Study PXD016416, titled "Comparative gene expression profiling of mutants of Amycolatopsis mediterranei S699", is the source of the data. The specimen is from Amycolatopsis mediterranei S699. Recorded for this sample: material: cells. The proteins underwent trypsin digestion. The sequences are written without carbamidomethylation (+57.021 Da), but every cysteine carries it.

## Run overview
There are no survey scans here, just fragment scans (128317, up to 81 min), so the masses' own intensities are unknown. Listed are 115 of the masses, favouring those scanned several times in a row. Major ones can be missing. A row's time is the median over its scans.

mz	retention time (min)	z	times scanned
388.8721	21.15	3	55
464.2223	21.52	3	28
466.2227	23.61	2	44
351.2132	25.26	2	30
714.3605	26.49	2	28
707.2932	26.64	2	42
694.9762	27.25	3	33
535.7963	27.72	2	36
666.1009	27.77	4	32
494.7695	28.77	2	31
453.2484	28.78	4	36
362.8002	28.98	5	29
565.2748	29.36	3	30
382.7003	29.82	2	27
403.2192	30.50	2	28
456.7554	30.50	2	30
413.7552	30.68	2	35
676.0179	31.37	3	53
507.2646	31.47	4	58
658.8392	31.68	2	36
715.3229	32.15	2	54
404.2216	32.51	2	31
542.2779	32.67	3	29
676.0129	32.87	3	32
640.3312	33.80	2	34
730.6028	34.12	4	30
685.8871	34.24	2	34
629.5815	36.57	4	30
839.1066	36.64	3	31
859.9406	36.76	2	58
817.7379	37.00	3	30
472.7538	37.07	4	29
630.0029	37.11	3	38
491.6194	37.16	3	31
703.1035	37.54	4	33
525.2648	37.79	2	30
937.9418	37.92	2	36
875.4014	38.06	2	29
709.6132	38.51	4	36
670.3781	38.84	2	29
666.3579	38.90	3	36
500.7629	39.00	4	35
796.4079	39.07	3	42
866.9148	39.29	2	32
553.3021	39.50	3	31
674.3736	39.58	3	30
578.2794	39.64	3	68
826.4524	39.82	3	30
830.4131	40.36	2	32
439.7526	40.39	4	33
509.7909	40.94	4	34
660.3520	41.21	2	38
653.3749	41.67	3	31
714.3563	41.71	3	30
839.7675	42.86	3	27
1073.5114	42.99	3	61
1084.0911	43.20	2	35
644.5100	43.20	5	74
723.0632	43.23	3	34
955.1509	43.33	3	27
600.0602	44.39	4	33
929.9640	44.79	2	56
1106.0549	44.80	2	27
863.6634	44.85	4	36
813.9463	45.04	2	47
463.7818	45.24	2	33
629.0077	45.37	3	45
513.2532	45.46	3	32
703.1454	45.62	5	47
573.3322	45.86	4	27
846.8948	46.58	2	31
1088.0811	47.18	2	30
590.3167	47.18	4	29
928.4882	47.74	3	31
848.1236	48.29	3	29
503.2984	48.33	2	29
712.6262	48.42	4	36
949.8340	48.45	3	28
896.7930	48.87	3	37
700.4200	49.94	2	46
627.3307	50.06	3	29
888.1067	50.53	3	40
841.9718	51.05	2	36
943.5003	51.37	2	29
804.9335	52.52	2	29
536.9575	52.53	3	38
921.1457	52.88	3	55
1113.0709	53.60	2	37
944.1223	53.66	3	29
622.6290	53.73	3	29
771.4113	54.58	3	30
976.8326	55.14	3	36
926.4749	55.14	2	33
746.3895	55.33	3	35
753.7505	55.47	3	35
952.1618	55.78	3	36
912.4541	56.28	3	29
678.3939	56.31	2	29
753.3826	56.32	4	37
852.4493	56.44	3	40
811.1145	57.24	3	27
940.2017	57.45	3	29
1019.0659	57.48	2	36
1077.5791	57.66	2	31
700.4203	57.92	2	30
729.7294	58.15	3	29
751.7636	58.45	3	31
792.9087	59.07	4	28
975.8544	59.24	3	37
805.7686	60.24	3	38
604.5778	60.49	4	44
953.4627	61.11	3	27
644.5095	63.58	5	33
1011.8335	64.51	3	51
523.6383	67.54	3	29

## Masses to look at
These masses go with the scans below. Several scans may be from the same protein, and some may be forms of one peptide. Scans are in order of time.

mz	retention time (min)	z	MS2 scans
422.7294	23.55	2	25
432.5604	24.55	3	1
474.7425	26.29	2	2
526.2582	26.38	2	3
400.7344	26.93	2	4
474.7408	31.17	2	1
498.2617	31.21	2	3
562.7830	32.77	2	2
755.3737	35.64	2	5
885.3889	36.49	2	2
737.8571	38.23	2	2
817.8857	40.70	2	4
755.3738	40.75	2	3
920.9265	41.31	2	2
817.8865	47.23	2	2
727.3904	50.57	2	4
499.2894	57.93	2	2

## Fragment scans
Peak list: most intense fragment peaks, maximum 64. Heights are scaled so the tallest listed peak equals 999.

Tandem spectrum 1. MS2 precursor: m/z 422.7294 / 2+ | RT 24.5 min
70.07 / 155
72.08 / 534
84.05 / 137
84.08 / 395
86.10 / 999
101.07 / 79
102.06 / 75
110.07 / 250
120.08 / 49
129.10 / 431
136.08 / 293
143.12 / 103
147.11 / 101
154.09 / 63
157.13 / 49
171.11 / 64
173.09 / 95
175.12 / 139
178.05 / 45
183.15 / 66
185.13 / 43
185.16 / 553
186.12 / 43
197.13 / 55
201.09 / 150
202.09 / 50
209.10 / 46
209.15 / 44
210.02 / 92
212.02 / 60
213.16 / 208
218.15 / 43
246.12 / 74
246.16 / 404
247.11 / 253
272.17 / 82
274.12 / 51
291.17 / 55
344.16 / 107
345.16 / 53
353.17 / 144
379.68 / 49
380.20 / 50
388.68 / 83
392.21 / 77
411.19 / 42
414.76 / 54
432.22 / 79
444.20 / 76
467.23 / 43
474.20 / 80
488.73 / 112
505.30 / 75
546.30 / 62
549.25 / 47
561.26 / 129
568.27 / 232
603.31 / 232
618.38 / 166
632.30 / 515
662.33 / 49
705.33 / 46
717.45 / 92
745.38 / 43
Labelled peaks: y1 at 175.12, y2 at 246.16, y4 at 432.22, y5 at 561.26, y6 at 632.30, y7 at 745.38, b2 at 213.16, a2 at 185.16, int LA-CO at 157.13, int AE-CO at 173.09, int LA at 185.13, int AE at 201.09, immonium V at 72.08, immonium E-H2O at 84.05, immonium L/I at 86.10, immonium E at 102.06
Peptide matches:
1. VLAEADAR (99%)
From: DNA topoisomerase 1 (topA, A0A9R0P769)
Probable second peptide in the scan: KVLLTSGK [z=2] - y1 at 147.11, y3 at 291.17, y4 at 392.21, y5 at 505.30, y6 at 618.38, y7 at 717.45

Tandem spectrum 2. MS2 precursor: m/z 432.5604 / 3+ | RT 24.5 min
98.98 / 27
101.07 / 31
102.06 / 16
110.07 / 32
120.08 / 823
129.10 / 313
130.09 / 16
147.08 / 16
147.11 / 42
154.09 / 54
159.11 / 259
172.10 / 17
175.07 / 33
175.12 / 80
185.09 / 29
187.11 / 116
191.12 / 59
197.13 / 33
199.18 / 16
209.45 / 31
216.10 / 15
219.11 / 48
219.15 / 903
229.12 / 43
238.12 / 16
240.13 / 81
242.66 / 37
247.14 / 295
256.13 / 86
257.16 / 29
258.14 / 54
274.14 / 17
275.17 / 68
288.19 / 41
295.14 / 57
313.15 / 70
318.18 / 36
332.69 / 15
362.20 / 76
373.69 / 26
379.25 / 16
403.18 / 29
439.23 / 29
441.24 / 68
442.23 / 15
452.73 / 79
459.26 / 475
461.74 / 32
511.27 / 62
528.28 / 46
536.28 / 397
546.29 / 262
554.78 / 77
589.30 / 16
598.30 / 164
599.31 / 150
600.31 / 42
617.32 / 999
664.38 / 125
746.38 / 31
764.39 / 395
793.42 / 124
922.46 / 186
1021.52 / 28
Labelled peaks: y1 at 175.12, y3 at 439.23, y4 at 536.28, y5 at 664.38, y5 2+ at 332.69, y6 at 793.42, y7 at 922.46, y7 2+ at 461.74, y8 2+ at 511.27, y9 2+ at 554.78, y10 2+ at 598.30, b2 at 187.11, b3 at 274.14, y7-H2O 2+ at 452.73, y10-H2O 2+ at 589.30, b3-H2O at 256.13, a2 at 159.11, int SSVE at 403.18, immonium E at 102.06
Peptide matches:
1. VSSVEEKPYTR isolated at M+1 (99%)
From: DNA topoisomerase 1 (topA, A0A9R0P769)

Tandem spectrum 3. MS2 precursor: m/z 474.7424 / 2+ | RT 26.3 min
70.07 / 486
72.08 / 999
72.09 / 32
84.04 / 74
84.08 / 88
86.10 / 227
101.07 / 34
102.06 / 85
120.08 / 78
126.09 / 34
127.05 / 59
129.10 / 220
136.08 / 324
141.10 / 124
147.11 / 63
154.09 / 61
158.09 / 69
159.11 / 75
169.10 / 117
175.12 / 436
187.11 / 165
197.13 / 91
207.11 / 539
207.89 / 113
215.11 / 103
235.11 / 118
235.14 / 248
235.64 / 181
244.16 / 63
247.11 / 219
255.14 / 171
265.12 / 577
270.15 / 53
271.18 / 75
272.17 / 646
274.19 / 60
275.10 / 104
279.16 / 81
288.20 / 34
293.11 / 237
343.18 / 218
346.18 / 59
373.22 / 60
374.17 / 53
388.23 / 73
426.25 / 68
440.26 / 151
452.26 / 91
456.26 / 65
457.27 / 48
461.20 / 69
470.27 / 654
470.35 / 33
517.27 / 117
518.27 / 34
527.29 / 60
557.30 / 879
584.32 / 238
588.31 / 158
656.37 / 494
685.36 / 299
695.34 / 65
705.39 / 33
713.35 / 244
Labelled peaks: y1 at 175.12, y2 at 272.17, y3 at 373.22, y4 at 470.27, y4 2+ at 235.64, y5 at 557.30, y5 2+ at 279.16, y6 at 656.37, b2 at 293.11, y1-NH3 at 158.09, y2-NH3 at 255.14, y4-H2O at 452.26, y5-H2O 2+ at 270.15, b2-H2O at 275.10, b3-H2O at 374.17, b4-H2O at 461.20, a1 at 102.06, a2 at 265.12, int VS-CO at 159.11, int VS-H2O at 169.10, int VS at 187.11, immonium P at 70.07, immonium V at 72.08, immonium E-H2O at 84.04, immonium Y at 136.08
Peptide matches:
1. EYVSPTPR (99%)
From: DNA topoisomerase 1 (topA, A0A9R0P769)
Probable second peptide in the scan: YVPAEAAAR [z=2] - y4 at 388.23, y5 at 517.27, y6 at 588.31, y7 at 685.36

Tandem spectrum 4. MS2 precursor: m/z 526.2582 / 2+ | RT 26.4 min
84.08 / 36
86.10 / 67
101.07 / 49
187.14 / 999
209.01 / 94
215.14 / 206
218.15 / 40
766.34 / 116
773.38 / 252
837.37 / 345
Labelled peaks: y2 at 218.15, y7 at 766.34, y8 at 837.37, b2 at 215.14, y8-CH4SO at 773.38, a2 at 187.14, immonium K-NH3 at 84.08, immonium L/I at 86.10, immonium Q at 101.07
Peptide matches:
1. TIASQM(ox)ADAK (90%)
From: DNA topoisomerase 1 (topA, A0A9R0P769)

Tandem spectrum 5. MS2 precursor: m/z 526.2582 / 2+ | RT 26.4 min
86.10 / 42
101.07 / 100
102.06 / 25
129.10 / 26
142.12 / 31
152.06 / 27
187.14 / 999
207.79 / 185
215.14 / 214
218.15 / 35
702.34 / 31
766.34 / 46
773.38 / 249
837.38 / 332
Same precursor as scan 4 and at about the same time. Recurring here: scan 4's b2, y2, y7 and y8.
Labelled peaks: y2 at 218.15, y7 at 766.34, y8 at 837.38, b2 at 215.14, y1-H2O at 129.10, y7-CH4SO at 702.34, y8-CH4SO at 773.38, a2 at 187.14, immonium L/I at 86.10, immonium Q at 101.07
Peptide matches:
1. TIASQM(ox)ADAK (90%)
From: DNA topoisomerase 1 (topA, A0A9R0P769)

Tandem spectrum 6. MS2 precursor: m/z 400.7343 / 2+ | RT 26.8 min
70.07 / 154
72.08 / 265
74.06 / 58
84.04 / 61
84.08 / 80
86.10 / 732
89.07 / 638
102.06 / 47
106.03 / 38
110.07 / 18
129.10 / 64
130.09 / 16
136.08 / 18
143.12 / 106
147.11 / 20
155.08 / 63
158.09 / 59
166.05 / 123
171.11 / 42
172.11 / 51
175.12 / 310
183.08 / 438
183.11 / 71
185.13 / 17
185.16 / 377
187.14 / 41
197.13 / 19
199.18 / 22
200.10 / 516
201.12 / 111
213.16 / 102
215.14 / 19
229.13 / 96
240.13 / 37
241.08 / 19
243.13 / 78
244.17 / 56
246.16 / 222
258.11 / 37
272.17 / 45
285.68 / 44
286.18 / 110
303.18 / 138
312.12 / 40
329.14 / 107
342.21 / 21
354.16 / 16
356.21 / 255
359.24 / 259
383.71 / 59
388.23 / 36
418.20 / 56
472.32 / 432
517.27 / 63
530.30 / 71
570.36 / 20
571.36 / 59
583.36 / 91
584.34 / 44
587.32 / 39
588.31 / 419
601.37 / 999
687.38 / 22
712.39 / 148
Labelled peaks: y1 at 175.12, y2 at 246.16, y3 at 303.18, y4 at 418.20, y5 at 517.27, y6 at 588.31, y7 at 687.38, b2 at 213.16, y1-NH3 at 158.09, y2-NH3 at 229.13, a2 at 185.16, immonium V at 72.08, immonium L/I at 86.10
Peptide matches:
1. LVAVDGAR (99%)
From: DNA topoisomerase 1 (topA, A0A9R0P769)
Probable second peptide in the scan: AQELIAR [z=2] - b2 at 200.10, b3 at 329.14, y3 at 359.24, y4 at 472.32, y5 at 601.37

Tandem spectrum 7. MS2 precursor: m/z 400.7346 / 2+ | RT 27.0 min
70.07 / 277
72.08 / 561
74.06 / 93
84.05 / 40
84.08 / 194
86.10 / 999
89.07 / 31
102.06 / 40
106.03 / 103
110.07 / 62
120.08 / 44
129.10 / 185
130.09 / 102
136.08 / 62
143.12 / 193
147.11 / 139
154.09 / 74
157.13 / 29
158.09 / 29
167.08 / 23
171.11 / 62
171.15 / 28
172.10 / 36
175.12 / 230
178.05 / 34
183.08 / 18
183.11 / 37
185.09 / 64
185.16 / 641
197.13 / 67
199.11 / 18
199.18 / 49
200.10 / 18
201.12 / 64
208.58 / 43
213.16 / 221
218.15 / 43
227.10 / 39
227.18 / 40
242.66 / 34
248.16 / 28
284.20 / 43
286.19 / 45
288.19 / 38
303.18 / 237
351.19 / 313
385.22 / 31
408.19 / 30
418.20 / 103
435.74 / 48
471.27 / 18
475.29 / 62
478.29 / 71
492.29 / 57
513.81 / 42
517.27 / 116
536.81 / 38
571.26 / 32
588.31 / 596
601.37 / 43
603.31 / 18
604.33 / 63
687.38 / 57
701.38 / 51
Same precursor as scan 6 and at about the same time. The peaks in common include scan 6's b2, y1, y3, y4, y5, y6 and y7.
Labelled peaks: y1 at 175.12, y3 at 303.18, y4 at 418.20, y5 at 517.27, y6 at 588.31, y7 at 687.38, b2 at 213.16, b3 at 284.20, y1-NH3 at 158.09, a2 at 185.16, int VA-CO at 143.12, int VA at 171.11, immonium V at 72.08, immonium L/I at 86.10
Peptide matches:
1. LVAVDGAR (99%)
From: DNA topoisomerase 1 (topA, A0A9R0P769)

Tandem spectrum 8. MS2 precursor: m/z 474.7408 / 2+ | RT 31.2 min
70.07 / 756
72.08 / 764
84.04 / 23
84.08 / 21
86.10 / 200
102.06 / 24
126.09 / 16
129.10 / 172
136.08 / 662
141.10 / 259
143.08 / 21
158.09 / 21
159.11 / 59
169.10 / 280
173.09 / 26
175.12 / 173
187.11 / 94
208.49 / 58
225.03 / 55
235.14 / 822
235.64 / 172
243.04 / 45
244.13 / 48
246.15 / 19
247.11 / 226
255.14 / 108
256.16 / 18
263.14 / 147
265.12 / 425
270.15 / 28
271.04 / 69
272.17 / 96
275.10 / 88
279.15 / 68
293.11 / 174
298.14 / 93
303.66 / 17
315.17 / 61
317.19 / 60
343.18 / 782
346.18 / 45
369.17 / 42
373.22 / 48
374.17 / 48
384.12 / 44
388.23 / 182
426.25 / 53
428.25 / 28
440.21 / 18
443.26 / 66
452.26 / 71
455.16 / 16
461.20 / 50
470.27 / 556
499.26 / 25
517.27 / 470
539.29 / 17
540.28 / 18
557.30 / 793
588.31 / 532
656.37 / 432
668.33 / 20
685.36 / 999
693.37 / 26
The same precursor as scan 3, but 5 min later. The peaks in common include scan 3's y1, y2, y3, y4, y4 2+, y5, y5 2+ and y6.
Labelled peaks: y1 at 175.12, y2 at 272.17, y3 at 373.22, y4 at 470.27, y4 2+ at 235.64, y5 at 557.30, y5 2+ at 279.15, y6 at 656.37, b2 at 293.11, y1-NH3 at 158.09, y2-NH3 at 255.14, y4-H2O at 452.26, y5-H2O at 539.29, y5-NH3 at 540.28, y5-H2O 2+ at 270.15, b2-H2O at 275.10, b3-H2O at 374.17, b4-H2O at 461.20, a1 at 102.06, a2 at 265.12, int VS-CO at 159.11, int VS-H2O at 169.10, int VS at 187.11, immonium P at 70.07, immonium V at 72.08, immonium E-H2O at 84.04, immonium Y at 136.08
Peptide matches:
1. EYVSPTPR (90%)
From: DNA topoisomerase 1 (topA, A0A9R0P769)
Probable second peptide in the scan: YVPAEAAAR [z=2] - y2 at 246.15, b2 at 263.14, y3 at 317.19, y4 at 388.23, y5 at 517.27, y6 at 588.31, y7 at 685.36

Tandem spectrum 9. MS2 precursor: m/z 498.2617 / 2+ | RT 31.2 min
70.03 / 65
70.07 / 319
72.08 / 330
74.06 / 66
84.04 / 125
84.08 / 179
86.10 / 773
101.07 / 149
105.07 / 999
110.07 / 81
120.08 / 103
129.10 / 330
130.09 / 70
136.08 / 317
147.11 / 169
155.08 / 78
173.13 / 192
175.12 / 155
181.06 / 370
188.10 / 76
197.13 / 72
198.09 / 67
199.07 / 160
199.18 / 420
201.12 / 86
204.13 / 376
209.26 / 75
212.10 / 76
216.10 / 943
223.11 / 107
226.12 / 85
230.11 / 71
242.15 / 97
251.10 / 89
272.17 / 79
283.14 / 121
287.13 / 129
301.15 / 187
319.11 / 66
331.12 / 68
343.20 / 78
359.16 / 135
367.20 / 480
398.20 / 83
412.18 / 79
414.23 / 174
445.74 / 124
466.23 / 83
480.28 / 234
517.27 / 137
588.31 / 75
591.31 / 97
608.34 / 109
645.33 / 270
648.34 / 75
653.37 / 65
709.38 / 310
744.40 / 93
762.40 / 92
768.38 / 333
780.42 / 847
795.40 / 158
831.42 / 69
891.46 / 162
Labelled peaks: y1 at 147.11, y2 at 204.13, y3 at 367.20, y4 at 480.28, y5 at 608.34, y6 at 709.38, y7 at 780.42, b2 at 216.10, b3 at 287.13, y1-H2O at 129.10, y1-NH3 at 130.09, y5-NH3 at 591.31, y7-H2O at 762.40, y8-NH3 at 891.46, y8-H2O 2+ at 445.74, b2-H2O at 198.09, b2-NH3 at 199.07, a2 at 188.10, int TQ-H2O at 212.10, int TQ at 230.11, int QL at 242.15, int QAT-H2O at 283.14, int QAT at 301.15, int TQL at 343.20, int ATQL at 414.23, immonium T at 74.06, immonium Q-NH3 at 84.04, immonium K-NH3 at 84.08, immonium L/I at 86.10, immonium Q at 101.07, immonium Y at 136.08
Peptide matches:
1. SQATQLYGK (99%)
From: DNA topoisomerase 1 (topA, A0A9R0P769)
Probable second peptide in the scan: YSVGAGPSTR [z=2] - y1 at 175.12, b2 at 251.10, y5 at 517.27, y6 at 588.31, y7 at 645.33, y8 at 744.40

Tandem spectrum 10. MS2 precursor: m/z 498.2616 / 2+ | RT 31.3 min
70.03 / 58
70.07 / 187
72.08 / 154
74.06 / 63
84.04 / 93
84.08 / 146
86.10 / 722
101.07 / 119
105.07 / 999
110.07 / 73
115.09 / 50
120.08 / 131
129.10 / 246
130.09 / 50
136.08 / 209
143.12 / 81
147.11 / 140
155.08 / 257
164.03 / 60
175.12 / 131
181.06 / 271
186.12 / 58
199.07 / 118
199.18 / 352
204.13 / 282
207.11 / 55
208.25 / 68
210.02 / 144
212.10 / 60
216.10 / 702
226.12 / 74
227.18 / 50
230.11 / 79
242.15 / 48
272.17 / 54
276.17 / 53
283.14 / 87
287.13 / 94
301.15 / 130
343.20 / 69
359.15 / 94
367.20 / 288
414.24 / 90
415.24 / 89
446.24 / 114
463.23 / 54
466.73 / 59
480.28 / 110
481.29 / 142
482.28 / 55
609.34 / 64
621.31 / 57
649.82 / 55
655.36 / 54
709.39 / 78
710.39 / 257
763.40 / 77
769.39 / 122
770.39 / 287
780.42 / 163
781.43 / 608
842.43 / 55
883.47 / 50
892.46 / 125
Same precursor as scan 9 and at about the same time. The peaks in common include that scan's b2, b3, y1, y2, y3, y4, y6 and y7.
Labelled peaks: y1 at 147.11, y2 at 204.13, y3 at 367.20, y4 at 480.28, y6 at 709.39, y7 at 780.42, b2 at 216.10, b3 at 287.13, y1-H2O at 129.10, y1-NH3 at 130.09, y2-H2O at 186.12, y7-NH3 at 763.40, b2-NH3 at 199.07, int QAT-H2O at 283.14, int QAT at 301.15, int TQL at 343.20, int ATQL at 414.24, immonium T at 74.06, immonium Q-NH3 at 84.04, immonium K-NH3 at 84.08, immonium L/I at 86.10, immonium Q at 101.07, immonium Y at 136.08
Peptide matches:
1. SQATQLYGK (99%)
From: DNA topoisomerase 1 (topA, A0A9R0P769)

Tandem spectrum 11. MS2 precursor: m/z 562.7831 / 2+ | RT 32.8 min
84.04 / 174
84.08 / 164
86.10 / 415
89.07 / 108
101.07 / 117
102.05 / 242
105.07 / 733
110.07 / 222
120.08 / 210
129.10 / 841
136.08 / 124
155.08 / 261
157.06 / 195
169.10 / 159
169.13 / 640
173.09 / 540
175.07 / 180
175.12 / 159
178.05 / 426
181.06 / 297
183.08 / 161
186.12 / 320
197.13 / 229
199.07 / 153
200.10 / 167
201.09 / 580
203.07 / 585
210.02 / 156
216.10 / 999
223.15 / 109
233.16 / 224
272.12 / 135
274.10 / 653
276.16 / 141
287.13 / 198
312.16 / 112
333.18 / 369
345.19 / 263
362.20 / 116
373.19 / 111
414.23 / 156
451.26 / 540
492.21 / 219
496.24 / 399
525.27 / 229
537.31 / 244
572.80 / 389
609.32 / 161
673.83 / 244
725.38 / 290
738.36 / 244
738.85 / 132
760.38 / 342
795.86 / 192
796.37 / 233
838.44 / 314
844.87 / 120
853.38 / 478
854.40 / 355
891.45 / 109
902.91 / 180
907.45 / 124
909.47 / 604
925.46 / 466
Against scan 9, the neutral mass is about 129.04 Da heavier. Shared peaks include scan 9's b2 and b3. Moved by the same mass: that scan's y1 to 276.16 (y2 here), y2 to 333.18 (y3 here), y3 to 496.24 (y4 here), y4 to 609.32 (y5 here), y6 to 838.44 (y7 here).
Labelled peaks: y2 at 276.16, y3 at 333.18, y4 at 496.24, y5 at 609.32, y7 at 838.44, y8 at 909.47, b2 at 216.10, b3 at 287.13, y8-H2O at 891.45, b2-NH3 at 199.07, int ATQL at 414.23, immonium E-H2O at 84.04, immonium K-NH3 at 84.08, immonium L/I at 86.10, immonium Q at 101.07, immonium E at 102.05, immonium Y at 136.08
Peptide matches:
1. SQATQLYGKE (99%)
From: DNA topoisomerase 1 (topA, A0A9R0P769)

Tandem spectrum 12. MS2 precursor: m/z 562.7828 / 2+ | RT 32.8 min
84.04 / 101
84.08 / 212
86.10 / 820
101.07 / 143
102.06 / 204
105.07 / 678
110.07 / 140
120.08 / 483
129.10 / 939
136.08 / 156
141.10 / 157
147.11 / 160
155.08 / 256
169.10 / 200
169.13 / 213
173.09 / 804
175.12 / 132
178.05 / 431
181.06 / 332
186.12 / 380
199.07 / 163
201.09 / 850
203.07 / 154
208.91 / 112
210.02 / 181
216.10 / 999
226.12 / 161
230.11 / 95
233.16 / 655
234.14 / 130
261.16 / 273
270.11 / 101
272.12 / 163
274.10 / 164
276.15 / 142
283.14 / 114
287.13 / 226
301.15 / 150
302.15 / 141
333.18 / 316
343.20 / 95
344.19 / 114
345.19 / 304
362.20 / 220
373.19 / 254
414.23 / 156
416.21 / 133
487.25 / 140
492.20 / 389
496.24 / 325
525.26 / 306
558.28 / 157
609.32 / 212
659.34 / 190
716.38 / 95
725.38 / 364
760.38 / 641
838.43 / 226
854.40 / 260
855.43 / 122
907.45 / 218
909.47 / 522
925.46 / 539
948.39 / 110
Same precursor as scan 11 and at about the same time. The peaks in common include that scan's b2, b3, y2, y3, y4, y5, y7 and y8.
Labelled peaks: y2 at 276.15, y3 at 333.18, y4 at 496.24, y5 at 609.32, y7 at 838.43, y8 at 909.47, b2 at 216.10, b3 at 287.13, b2-NH3 at 199.07, b3-NH3 at 270.11, int QAT-H2O at 283.14, int QAT at 301.15, int TQL at 343.20, int ATQL at 414.23, immonium E-H2O at 84.04, immonium K-NH3 at 84.08, immonium L/I at 86.10, immonium Q at 101.07, immonium E at 102.06, immonium Y at 136.08
Peptide matches:
1. SQATQLYGKE (99%)
From: DNA topoisomerase 1 (topA, A0A9R0P769)

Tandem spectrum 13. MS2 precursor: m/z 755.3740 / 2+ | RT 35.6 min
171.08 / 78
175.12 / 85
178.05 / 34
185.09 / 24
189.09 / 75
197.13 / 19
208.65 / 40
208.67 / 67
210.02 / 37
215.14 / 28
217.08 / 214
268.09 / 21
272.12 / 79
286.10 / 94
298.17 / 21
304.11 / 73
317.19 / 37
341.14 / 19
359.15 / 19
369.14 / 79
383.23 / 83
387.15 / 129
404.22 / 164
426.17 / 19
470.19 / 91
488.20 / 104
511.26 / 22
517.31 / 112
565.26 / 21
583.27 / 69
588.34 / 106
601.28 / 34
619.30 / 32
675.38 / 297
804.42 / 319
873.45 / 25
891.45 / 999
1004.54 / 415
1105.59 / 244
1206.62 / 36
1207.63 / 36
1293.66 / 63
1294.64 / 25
Labelled peaks: y1 at 175.12, y3 at 317.19, y4 at 404.22, y5 at 517.31, y6 at 588.34, y7 at 675.38, y8 at 804.42, y9 at 891.45, y10 at 1004.54, y11 at 1105.59, y12 at 1206.62, y13 at 1293.66, b2 at 217.08, b3 at 304.11, b6 at 619.30, y9-H2O at 873.45, b3-H2O at 286.10, b4-H2O at 387.15, b5-H2O at 488.20, b6-H2O at 601.28, a2 at 189.09, int TL-H2O at 197.13, int TL at 215.14, y12 isotope at 1207.63
Peptide matches:
1. TDSTTLSESAISAAR (99%)
From: DNA topoisomerase 1 (topA, A0A9R0P769)

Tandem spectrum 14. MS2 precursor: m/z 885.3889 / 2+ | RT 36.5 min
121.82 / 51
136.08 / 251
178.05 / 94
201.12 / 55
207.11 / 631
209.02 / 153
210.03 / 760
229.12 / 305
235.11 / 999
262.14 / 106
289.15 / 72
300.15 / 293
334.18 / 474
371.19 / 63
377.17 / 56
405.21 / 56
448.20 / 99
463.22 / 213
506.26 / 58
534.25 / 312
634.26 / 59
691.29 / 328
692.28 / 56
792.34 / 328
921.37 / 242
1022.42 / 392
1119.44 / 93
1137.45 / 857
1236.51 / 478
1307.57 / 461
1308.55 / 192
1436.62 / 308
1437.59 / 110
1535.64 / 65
Labelled peaks: y2 at 262.14, y3 at 377.17, y4 at 448.20, y6 at 634.26, y7 at 691.29, y8 at 792.34, y9 at 921.37, y10 at 1022.42, y11 at 1137.45, y12 at 1236.51, y13 at 1307.57, y15 at 1535.64, b2 at 235.11, b3 at 334.18, b4 at 463.22, b5 at 534.25, y11-H2O at 1119.44, a2 at 207.11, a5 at 506.26, int VE-CO at 201.12, int VE at 229.12, int VEA at 300.15, immonium Y at 136.08
Peptide matches:
1. AYVEAVDTETGGEADDK (99%)
From: DNA topoisomerase 1 (topA, A0A9R0P769)

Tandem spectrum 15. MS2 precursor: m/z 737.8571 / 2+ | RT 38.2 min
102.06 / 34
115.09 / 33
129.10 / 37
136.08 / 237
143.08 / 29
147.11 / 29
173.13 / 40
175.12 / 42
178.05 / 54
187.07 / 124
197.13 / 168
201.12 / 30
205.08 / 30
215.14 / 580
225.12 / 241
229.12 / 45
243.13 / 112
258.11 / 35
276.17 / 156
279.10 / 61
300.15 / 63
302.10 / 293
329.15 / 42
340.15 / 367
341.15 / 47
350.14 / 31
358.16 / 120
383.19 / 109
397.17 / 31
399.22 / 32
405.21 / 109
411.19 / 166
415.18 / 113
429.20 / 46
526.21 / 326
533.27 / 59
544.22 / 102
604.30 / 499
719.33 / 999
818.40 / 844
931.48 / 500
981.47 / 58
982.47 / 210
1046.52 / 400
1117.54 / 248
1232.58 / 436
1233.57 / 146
Labelled peaks: y1 at 175.12, y2 at 276.17, y3 at 405.21, y4 at 533.27, y5 at 604.30, y6 at 719.33, y7 at 818.40, y8 at 931.48, y9 at 1046.52, y10 at 1117.54, y11 at 1232.58, b2 at 243.13, b3 at 358.16, b4 at 429.20, b5 at 544.22, b2-H2O at 225.12, b3-H2O at 340.15, b4-H2O at 411.19, b5-H2O at 526.21, a1 at 102.06, a2 at 215.14, int DA at 187.07, int LD-CO at 201.12, int LD at 229.12, int QE at 258.11, int LDA at 300.15, int DAD at 302.10, int AQE at 329.15, int ADLV at 399.22, int LDAD at 415.18
Peptide matches:
1. ELDADLVDAQETR (99%)
From: DNA topoisomerase 1 (topA, A0A9R0P769)

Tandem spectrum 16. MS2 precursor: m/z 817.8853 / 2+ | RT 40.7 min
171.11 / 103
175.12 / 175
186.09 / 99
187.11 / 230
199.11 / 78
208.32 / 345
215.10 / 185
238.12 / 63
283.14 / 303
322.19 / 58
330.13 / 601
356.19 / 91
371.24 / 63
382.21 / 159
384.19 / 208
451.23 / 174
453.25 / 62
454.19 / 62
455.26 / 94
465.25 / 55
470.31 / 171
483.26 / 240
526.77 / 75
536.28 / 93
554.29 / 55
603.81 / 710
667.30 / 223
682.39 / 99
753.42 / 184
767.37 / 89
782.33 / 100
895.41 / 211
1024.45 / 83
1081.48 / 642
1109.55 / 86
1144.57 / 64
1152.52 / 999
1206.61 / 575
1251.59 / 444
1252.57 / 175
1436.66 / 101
Labelled peaks: y1 at 175.12, y2 at 322.19, y3 at 451.23, y5 at 667.30, y6 at 782.33, y7 at 895.41, y8 at 1024.45, y9 at 1081.48, y10 at 1152.52, y11 at 1251.59, y13 at 1436.66, y14 2+ at 767.37, b2 at 199.11, b4 at 384.19, b5 at 483.26, b6 at 554.29, b3-H2O at 238.12, b5-H2O at 465.25, b6-H2O at 536.28, a2 at 171.11, a4 at 356.19, a5 at 455.26, int GQ at 186.09, int PGQ at 283.14, int PGQV at 382.21, int PGQVA at 453.25
Peptide matches:
1. TPGQVAGELDTDEFR (99%)
From: DNA topoisomerase 1 (topA, A0A9R0P769)

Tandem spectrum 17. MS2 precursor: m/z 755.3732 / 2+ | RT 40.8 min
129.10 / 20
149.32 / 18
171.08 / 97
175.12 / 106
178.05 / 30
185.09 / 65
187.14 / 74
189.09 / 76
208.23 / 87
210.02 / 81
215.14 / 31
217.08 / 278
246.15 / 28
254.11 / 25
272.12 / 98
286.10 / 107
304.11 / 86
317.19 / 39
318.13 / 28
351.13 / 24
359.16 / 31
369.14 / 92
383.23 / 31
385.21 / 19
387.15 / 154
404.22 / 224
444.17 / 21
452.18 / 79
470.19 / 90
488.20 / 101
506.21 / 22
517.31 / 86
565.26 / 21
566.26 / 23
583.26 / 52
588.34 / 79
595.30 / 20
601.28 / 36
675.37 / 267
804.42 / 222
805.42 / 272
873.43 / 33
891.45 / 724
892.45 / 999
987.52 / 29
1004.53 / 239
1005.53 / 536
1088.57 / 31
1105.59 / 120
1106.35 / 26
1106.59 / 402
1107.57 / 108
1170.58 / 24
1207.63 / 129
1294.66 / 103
Same precursor as scan 13, but 5 min later. The peaks in common include that scan's y3, y4, y5, y6, y7, y8, y9 and y10.
Labelled peaks: y1 at 175.12, y2 at 246.15, y3 at 317.19, y4 at 404.22, y5 at 517.31, y6 at 588.34, y7 at 675.37, y8 at 804.42, y9 at 891.45, y10 at 1004.53, b2 at 217.08, b3 at 304.11, b5 at 506.21, y12-NH3 2+ at 595.30, b3-H2O at 286.10, b4-H2O at 387.15, b5-H2O at 488.20, b6-H2O at 601.28, a2 at 189.09, int TL-CO at 187.14, int TL at 215.14
Peptide matches:
1. TDSTTLSESAISAAR (99%)
From: DNA topoisomerase 1 (topA, A0A9R0P769)

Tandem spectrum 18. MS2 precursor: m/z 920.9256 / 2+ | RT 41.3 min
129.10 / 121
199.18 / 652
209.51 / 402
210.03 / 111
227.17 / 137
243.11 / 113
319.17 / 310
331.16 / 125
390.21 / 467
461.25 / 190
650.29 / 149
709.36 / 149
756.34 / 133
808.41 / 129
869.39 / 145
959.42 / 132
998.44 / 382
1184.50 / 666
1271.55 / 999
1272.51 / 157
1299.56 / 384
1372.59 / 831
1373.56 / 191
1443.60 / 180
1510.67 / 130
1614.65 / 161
Labelled peaks: y3 at 319.17, y4 at 390.21, y5 at 461.25, y7 at 709.36, y8 at 869.39, y9 at 998.44, y11 at 1184.50, y12 at 1271.55, y13 at 1372.59, y14 at 1443.60, y16 at 1614.65, b2 at 227.17, a2 at 199.18, int GNA at 243.11
Peptide matches:
1. IIGNATSGEECTFAASGR (99%)
From: DNA topoisomerase 1 (topA, A0A9R0P769)

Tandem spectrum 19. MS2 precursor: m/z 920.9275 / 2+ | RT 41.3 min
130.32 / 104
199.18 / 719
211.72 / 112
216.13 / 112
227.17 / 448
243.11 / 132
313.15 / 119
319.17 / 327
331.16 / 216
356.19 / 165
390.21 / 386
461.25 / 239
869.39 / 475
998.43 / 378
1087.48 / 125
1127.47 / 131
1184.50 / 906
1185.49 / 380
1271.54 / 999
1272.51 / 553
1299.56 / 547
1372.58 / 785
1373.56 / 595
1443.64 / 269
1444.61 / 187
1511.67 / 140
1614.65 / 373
The same precursor as scan 18 and at about the same time. Shared peaks include that scan's y4, y5, y8, y9, y11, y12, y13 and y16.
Labelled peaks: y3 at 319.17, y4 at 390.21, y5 at 461.25, y8 at 869.39, y9 at 998.43, y10 at 1127.47, y11 at 1184.50, y12 at 1271.54, y13 at 1372.58, y14 at 1443.64, y16 at 1614.65, b2 at 227.17, a2 at 199.18, int GNA at 243.11, int IGNA at 356.19
Peptide matches:
1. IIGNATSGEECTFAASGR (99%)
From: DNA topoisomerase 1 (topA, A0A9R0P769)

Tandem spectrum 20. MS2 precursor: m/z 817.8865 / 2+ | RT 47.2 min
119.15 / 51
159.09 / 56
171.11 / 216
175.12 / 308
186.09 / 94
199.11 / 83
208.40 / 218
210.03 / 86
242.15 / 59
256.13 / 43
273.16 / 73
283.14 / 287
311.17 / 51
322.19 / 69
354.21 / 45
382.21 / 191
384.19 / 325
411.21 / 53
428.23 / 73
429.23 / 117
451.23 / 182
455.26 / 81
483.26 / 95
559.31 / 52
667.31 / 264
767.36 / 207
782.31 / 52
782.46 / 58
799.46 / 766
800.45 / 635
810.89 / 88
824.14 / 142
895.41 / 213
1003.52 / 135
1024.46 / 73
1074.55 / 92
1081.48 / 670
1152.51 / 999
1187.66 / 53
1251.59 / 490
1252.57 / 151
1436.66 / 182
The same precursor as scan 16, but 7 min later. Recurring here: scan 16's y5, y7, y8, y9, y10, y11, y13 and y14 2+.
Labelled peaks: y1 at 175.12, y2 at 322.19, y3 at 451.23, y5 at 667.31, y7 at 895.41, y8 at 1024.46, y9 at 1081.48, y10 at 1152.51, y11 at 1251.59, y13 at 1436.66, y14 2+ at 767.36, b2 at 199.11, b3 at 256.13, b4 at 384.19, b5 at 483.26, a2 at 171.11, a5 at 455.26, int GQ at 186.09, int PGQ at 283.14, int PGQV at 382.21
Peptide matches:
1. TPGQVAGELDTDEFR (99%)
From: DNA topoisomerase 1 (topA, A0A9R0P769)

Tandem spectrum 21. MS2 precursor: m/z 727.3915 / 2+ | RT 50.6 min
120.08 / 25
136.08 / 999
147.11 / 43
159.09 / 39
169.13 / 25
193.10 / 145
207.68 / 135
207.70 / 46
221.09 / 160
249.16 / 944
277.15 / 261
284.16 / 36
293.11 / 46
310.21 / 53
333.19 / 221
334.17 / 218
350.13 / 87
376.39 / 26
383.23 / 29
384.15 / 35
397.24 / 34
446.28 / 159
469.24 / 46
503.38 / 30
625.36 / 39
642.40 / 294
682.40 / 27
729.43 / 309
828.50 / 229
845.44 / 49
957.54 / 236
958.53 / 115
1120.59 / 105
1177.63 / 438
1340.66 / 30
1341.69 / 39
Labelled peaks: y1 at 147.11, y2 at 333.19, y3 at 446.28, y5 at 642.40, y6 at 729.43, y7 at 828.50, y8 at 957.54, y9 at 1120.59, y10 at 1177.63, b2 at 277.15, b3 at 334.17, a2 at 249.16, int YG-CO at 193.10, int YG at 221.09, int VSP at 284.16, int YE at 293.11, int PVL at 310.21, int GYE at 350.13, int VSPV at 383.23, int YGY at 384.15, int SPVL at 397.24, immonium Y at 136.08, immonium W at 159.09
Peptide matches:
1. LYGYEVSPVLWK (99%)
From: DNA topoisomerase 1 (topA, A0A9R0P769)

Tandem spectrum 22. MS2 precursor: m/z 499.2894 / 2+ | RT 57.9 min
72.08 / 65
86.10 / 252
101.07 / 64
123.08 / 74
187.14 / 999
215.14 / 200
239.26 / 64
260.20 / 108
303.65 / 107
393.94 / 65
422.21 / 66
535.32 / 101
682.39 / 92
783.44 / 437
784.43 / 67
Labelled peaks: y2 at 260.20, y5 at 535.32, y6 at 682.39, y7 at 783.44, b2 at 215.14, a2 at 187.14, immonium L/I at 86.10
Peptide matches:
1. TITFAGFLK (99%)
From: DNA topoisomerase 1 (topA, A0A9R0P769)

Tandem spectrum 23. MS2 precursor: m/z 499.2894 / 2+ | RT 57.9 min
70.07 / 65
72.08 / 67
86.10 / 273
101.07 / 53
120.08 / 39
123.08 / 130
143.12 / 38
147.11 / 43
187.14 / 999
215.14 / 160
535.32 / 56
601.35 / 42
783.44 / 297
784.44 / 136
Same precursor as scan 22 and at about the same time. Recurring here: scan 22's b2, y5 and y7.
Labelled peaks: y1 at 147.11, y5 at 535.32, y7 at 783.44, b2 at 215.14, a2 at 187.14, immonium L/I at 86.10, immonium F at 120.08
Peptide matches:
1. TITFAGFLK (90%)
From: DNA topoisomerase 1 (topA, A0A9R0P769)

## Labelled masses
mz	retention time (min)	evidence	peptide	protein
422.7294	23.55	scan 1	VLAEADAR	topA
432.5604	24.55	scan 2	VSSVEEKPYTR isolated at M+1	topA
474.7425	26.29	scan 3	EYVSPTPR	topA
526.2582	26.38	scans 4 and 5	TIASQM(ox)ADAK	topA
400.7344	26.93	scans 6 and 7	LVAVDGAR	topA
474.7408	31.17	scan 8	EYVSPTPR	topA
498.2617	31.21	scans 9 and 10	SQATQLYGK	topA
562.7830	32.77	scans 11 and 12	SQATQLYGKE	topA
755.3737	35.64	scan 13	TDSTTLSESAISAAR	topA
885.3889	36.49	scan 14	AYVEAVDTETGGEADDK	topA
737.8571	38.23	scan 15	ELDADLVDAQETR	topA
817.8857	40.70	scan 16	TPGQVAGELDTDEFR	topA
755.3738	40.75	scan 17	TDSTTLSESAISAAR	topA
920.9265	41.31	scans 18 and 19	IIGNATSGEECTFAASGR	topA
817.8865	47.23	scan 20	TPGQVAGELDTDEFR	topA
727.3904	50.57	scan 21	LYGYEVSPVLWK	topA
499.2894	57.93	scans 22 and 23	TITFAGFLK	topA

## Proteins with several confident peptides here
- Scans 1, 2, 3, 4, 5, 6, 7, 8, 9, 10, 11, 12, 13, 14, 15, 16, 17, 18, 19, 20, 21, 22 and 23: 14 peptides of DNA topoisomerase 1 (topA, A0A9R0P769). These scans cover residues 157-169, 175-186, 242-249, 271-278, 291-301, 345-376, 401-415, 424-433 and 441-484 of its 951 residues.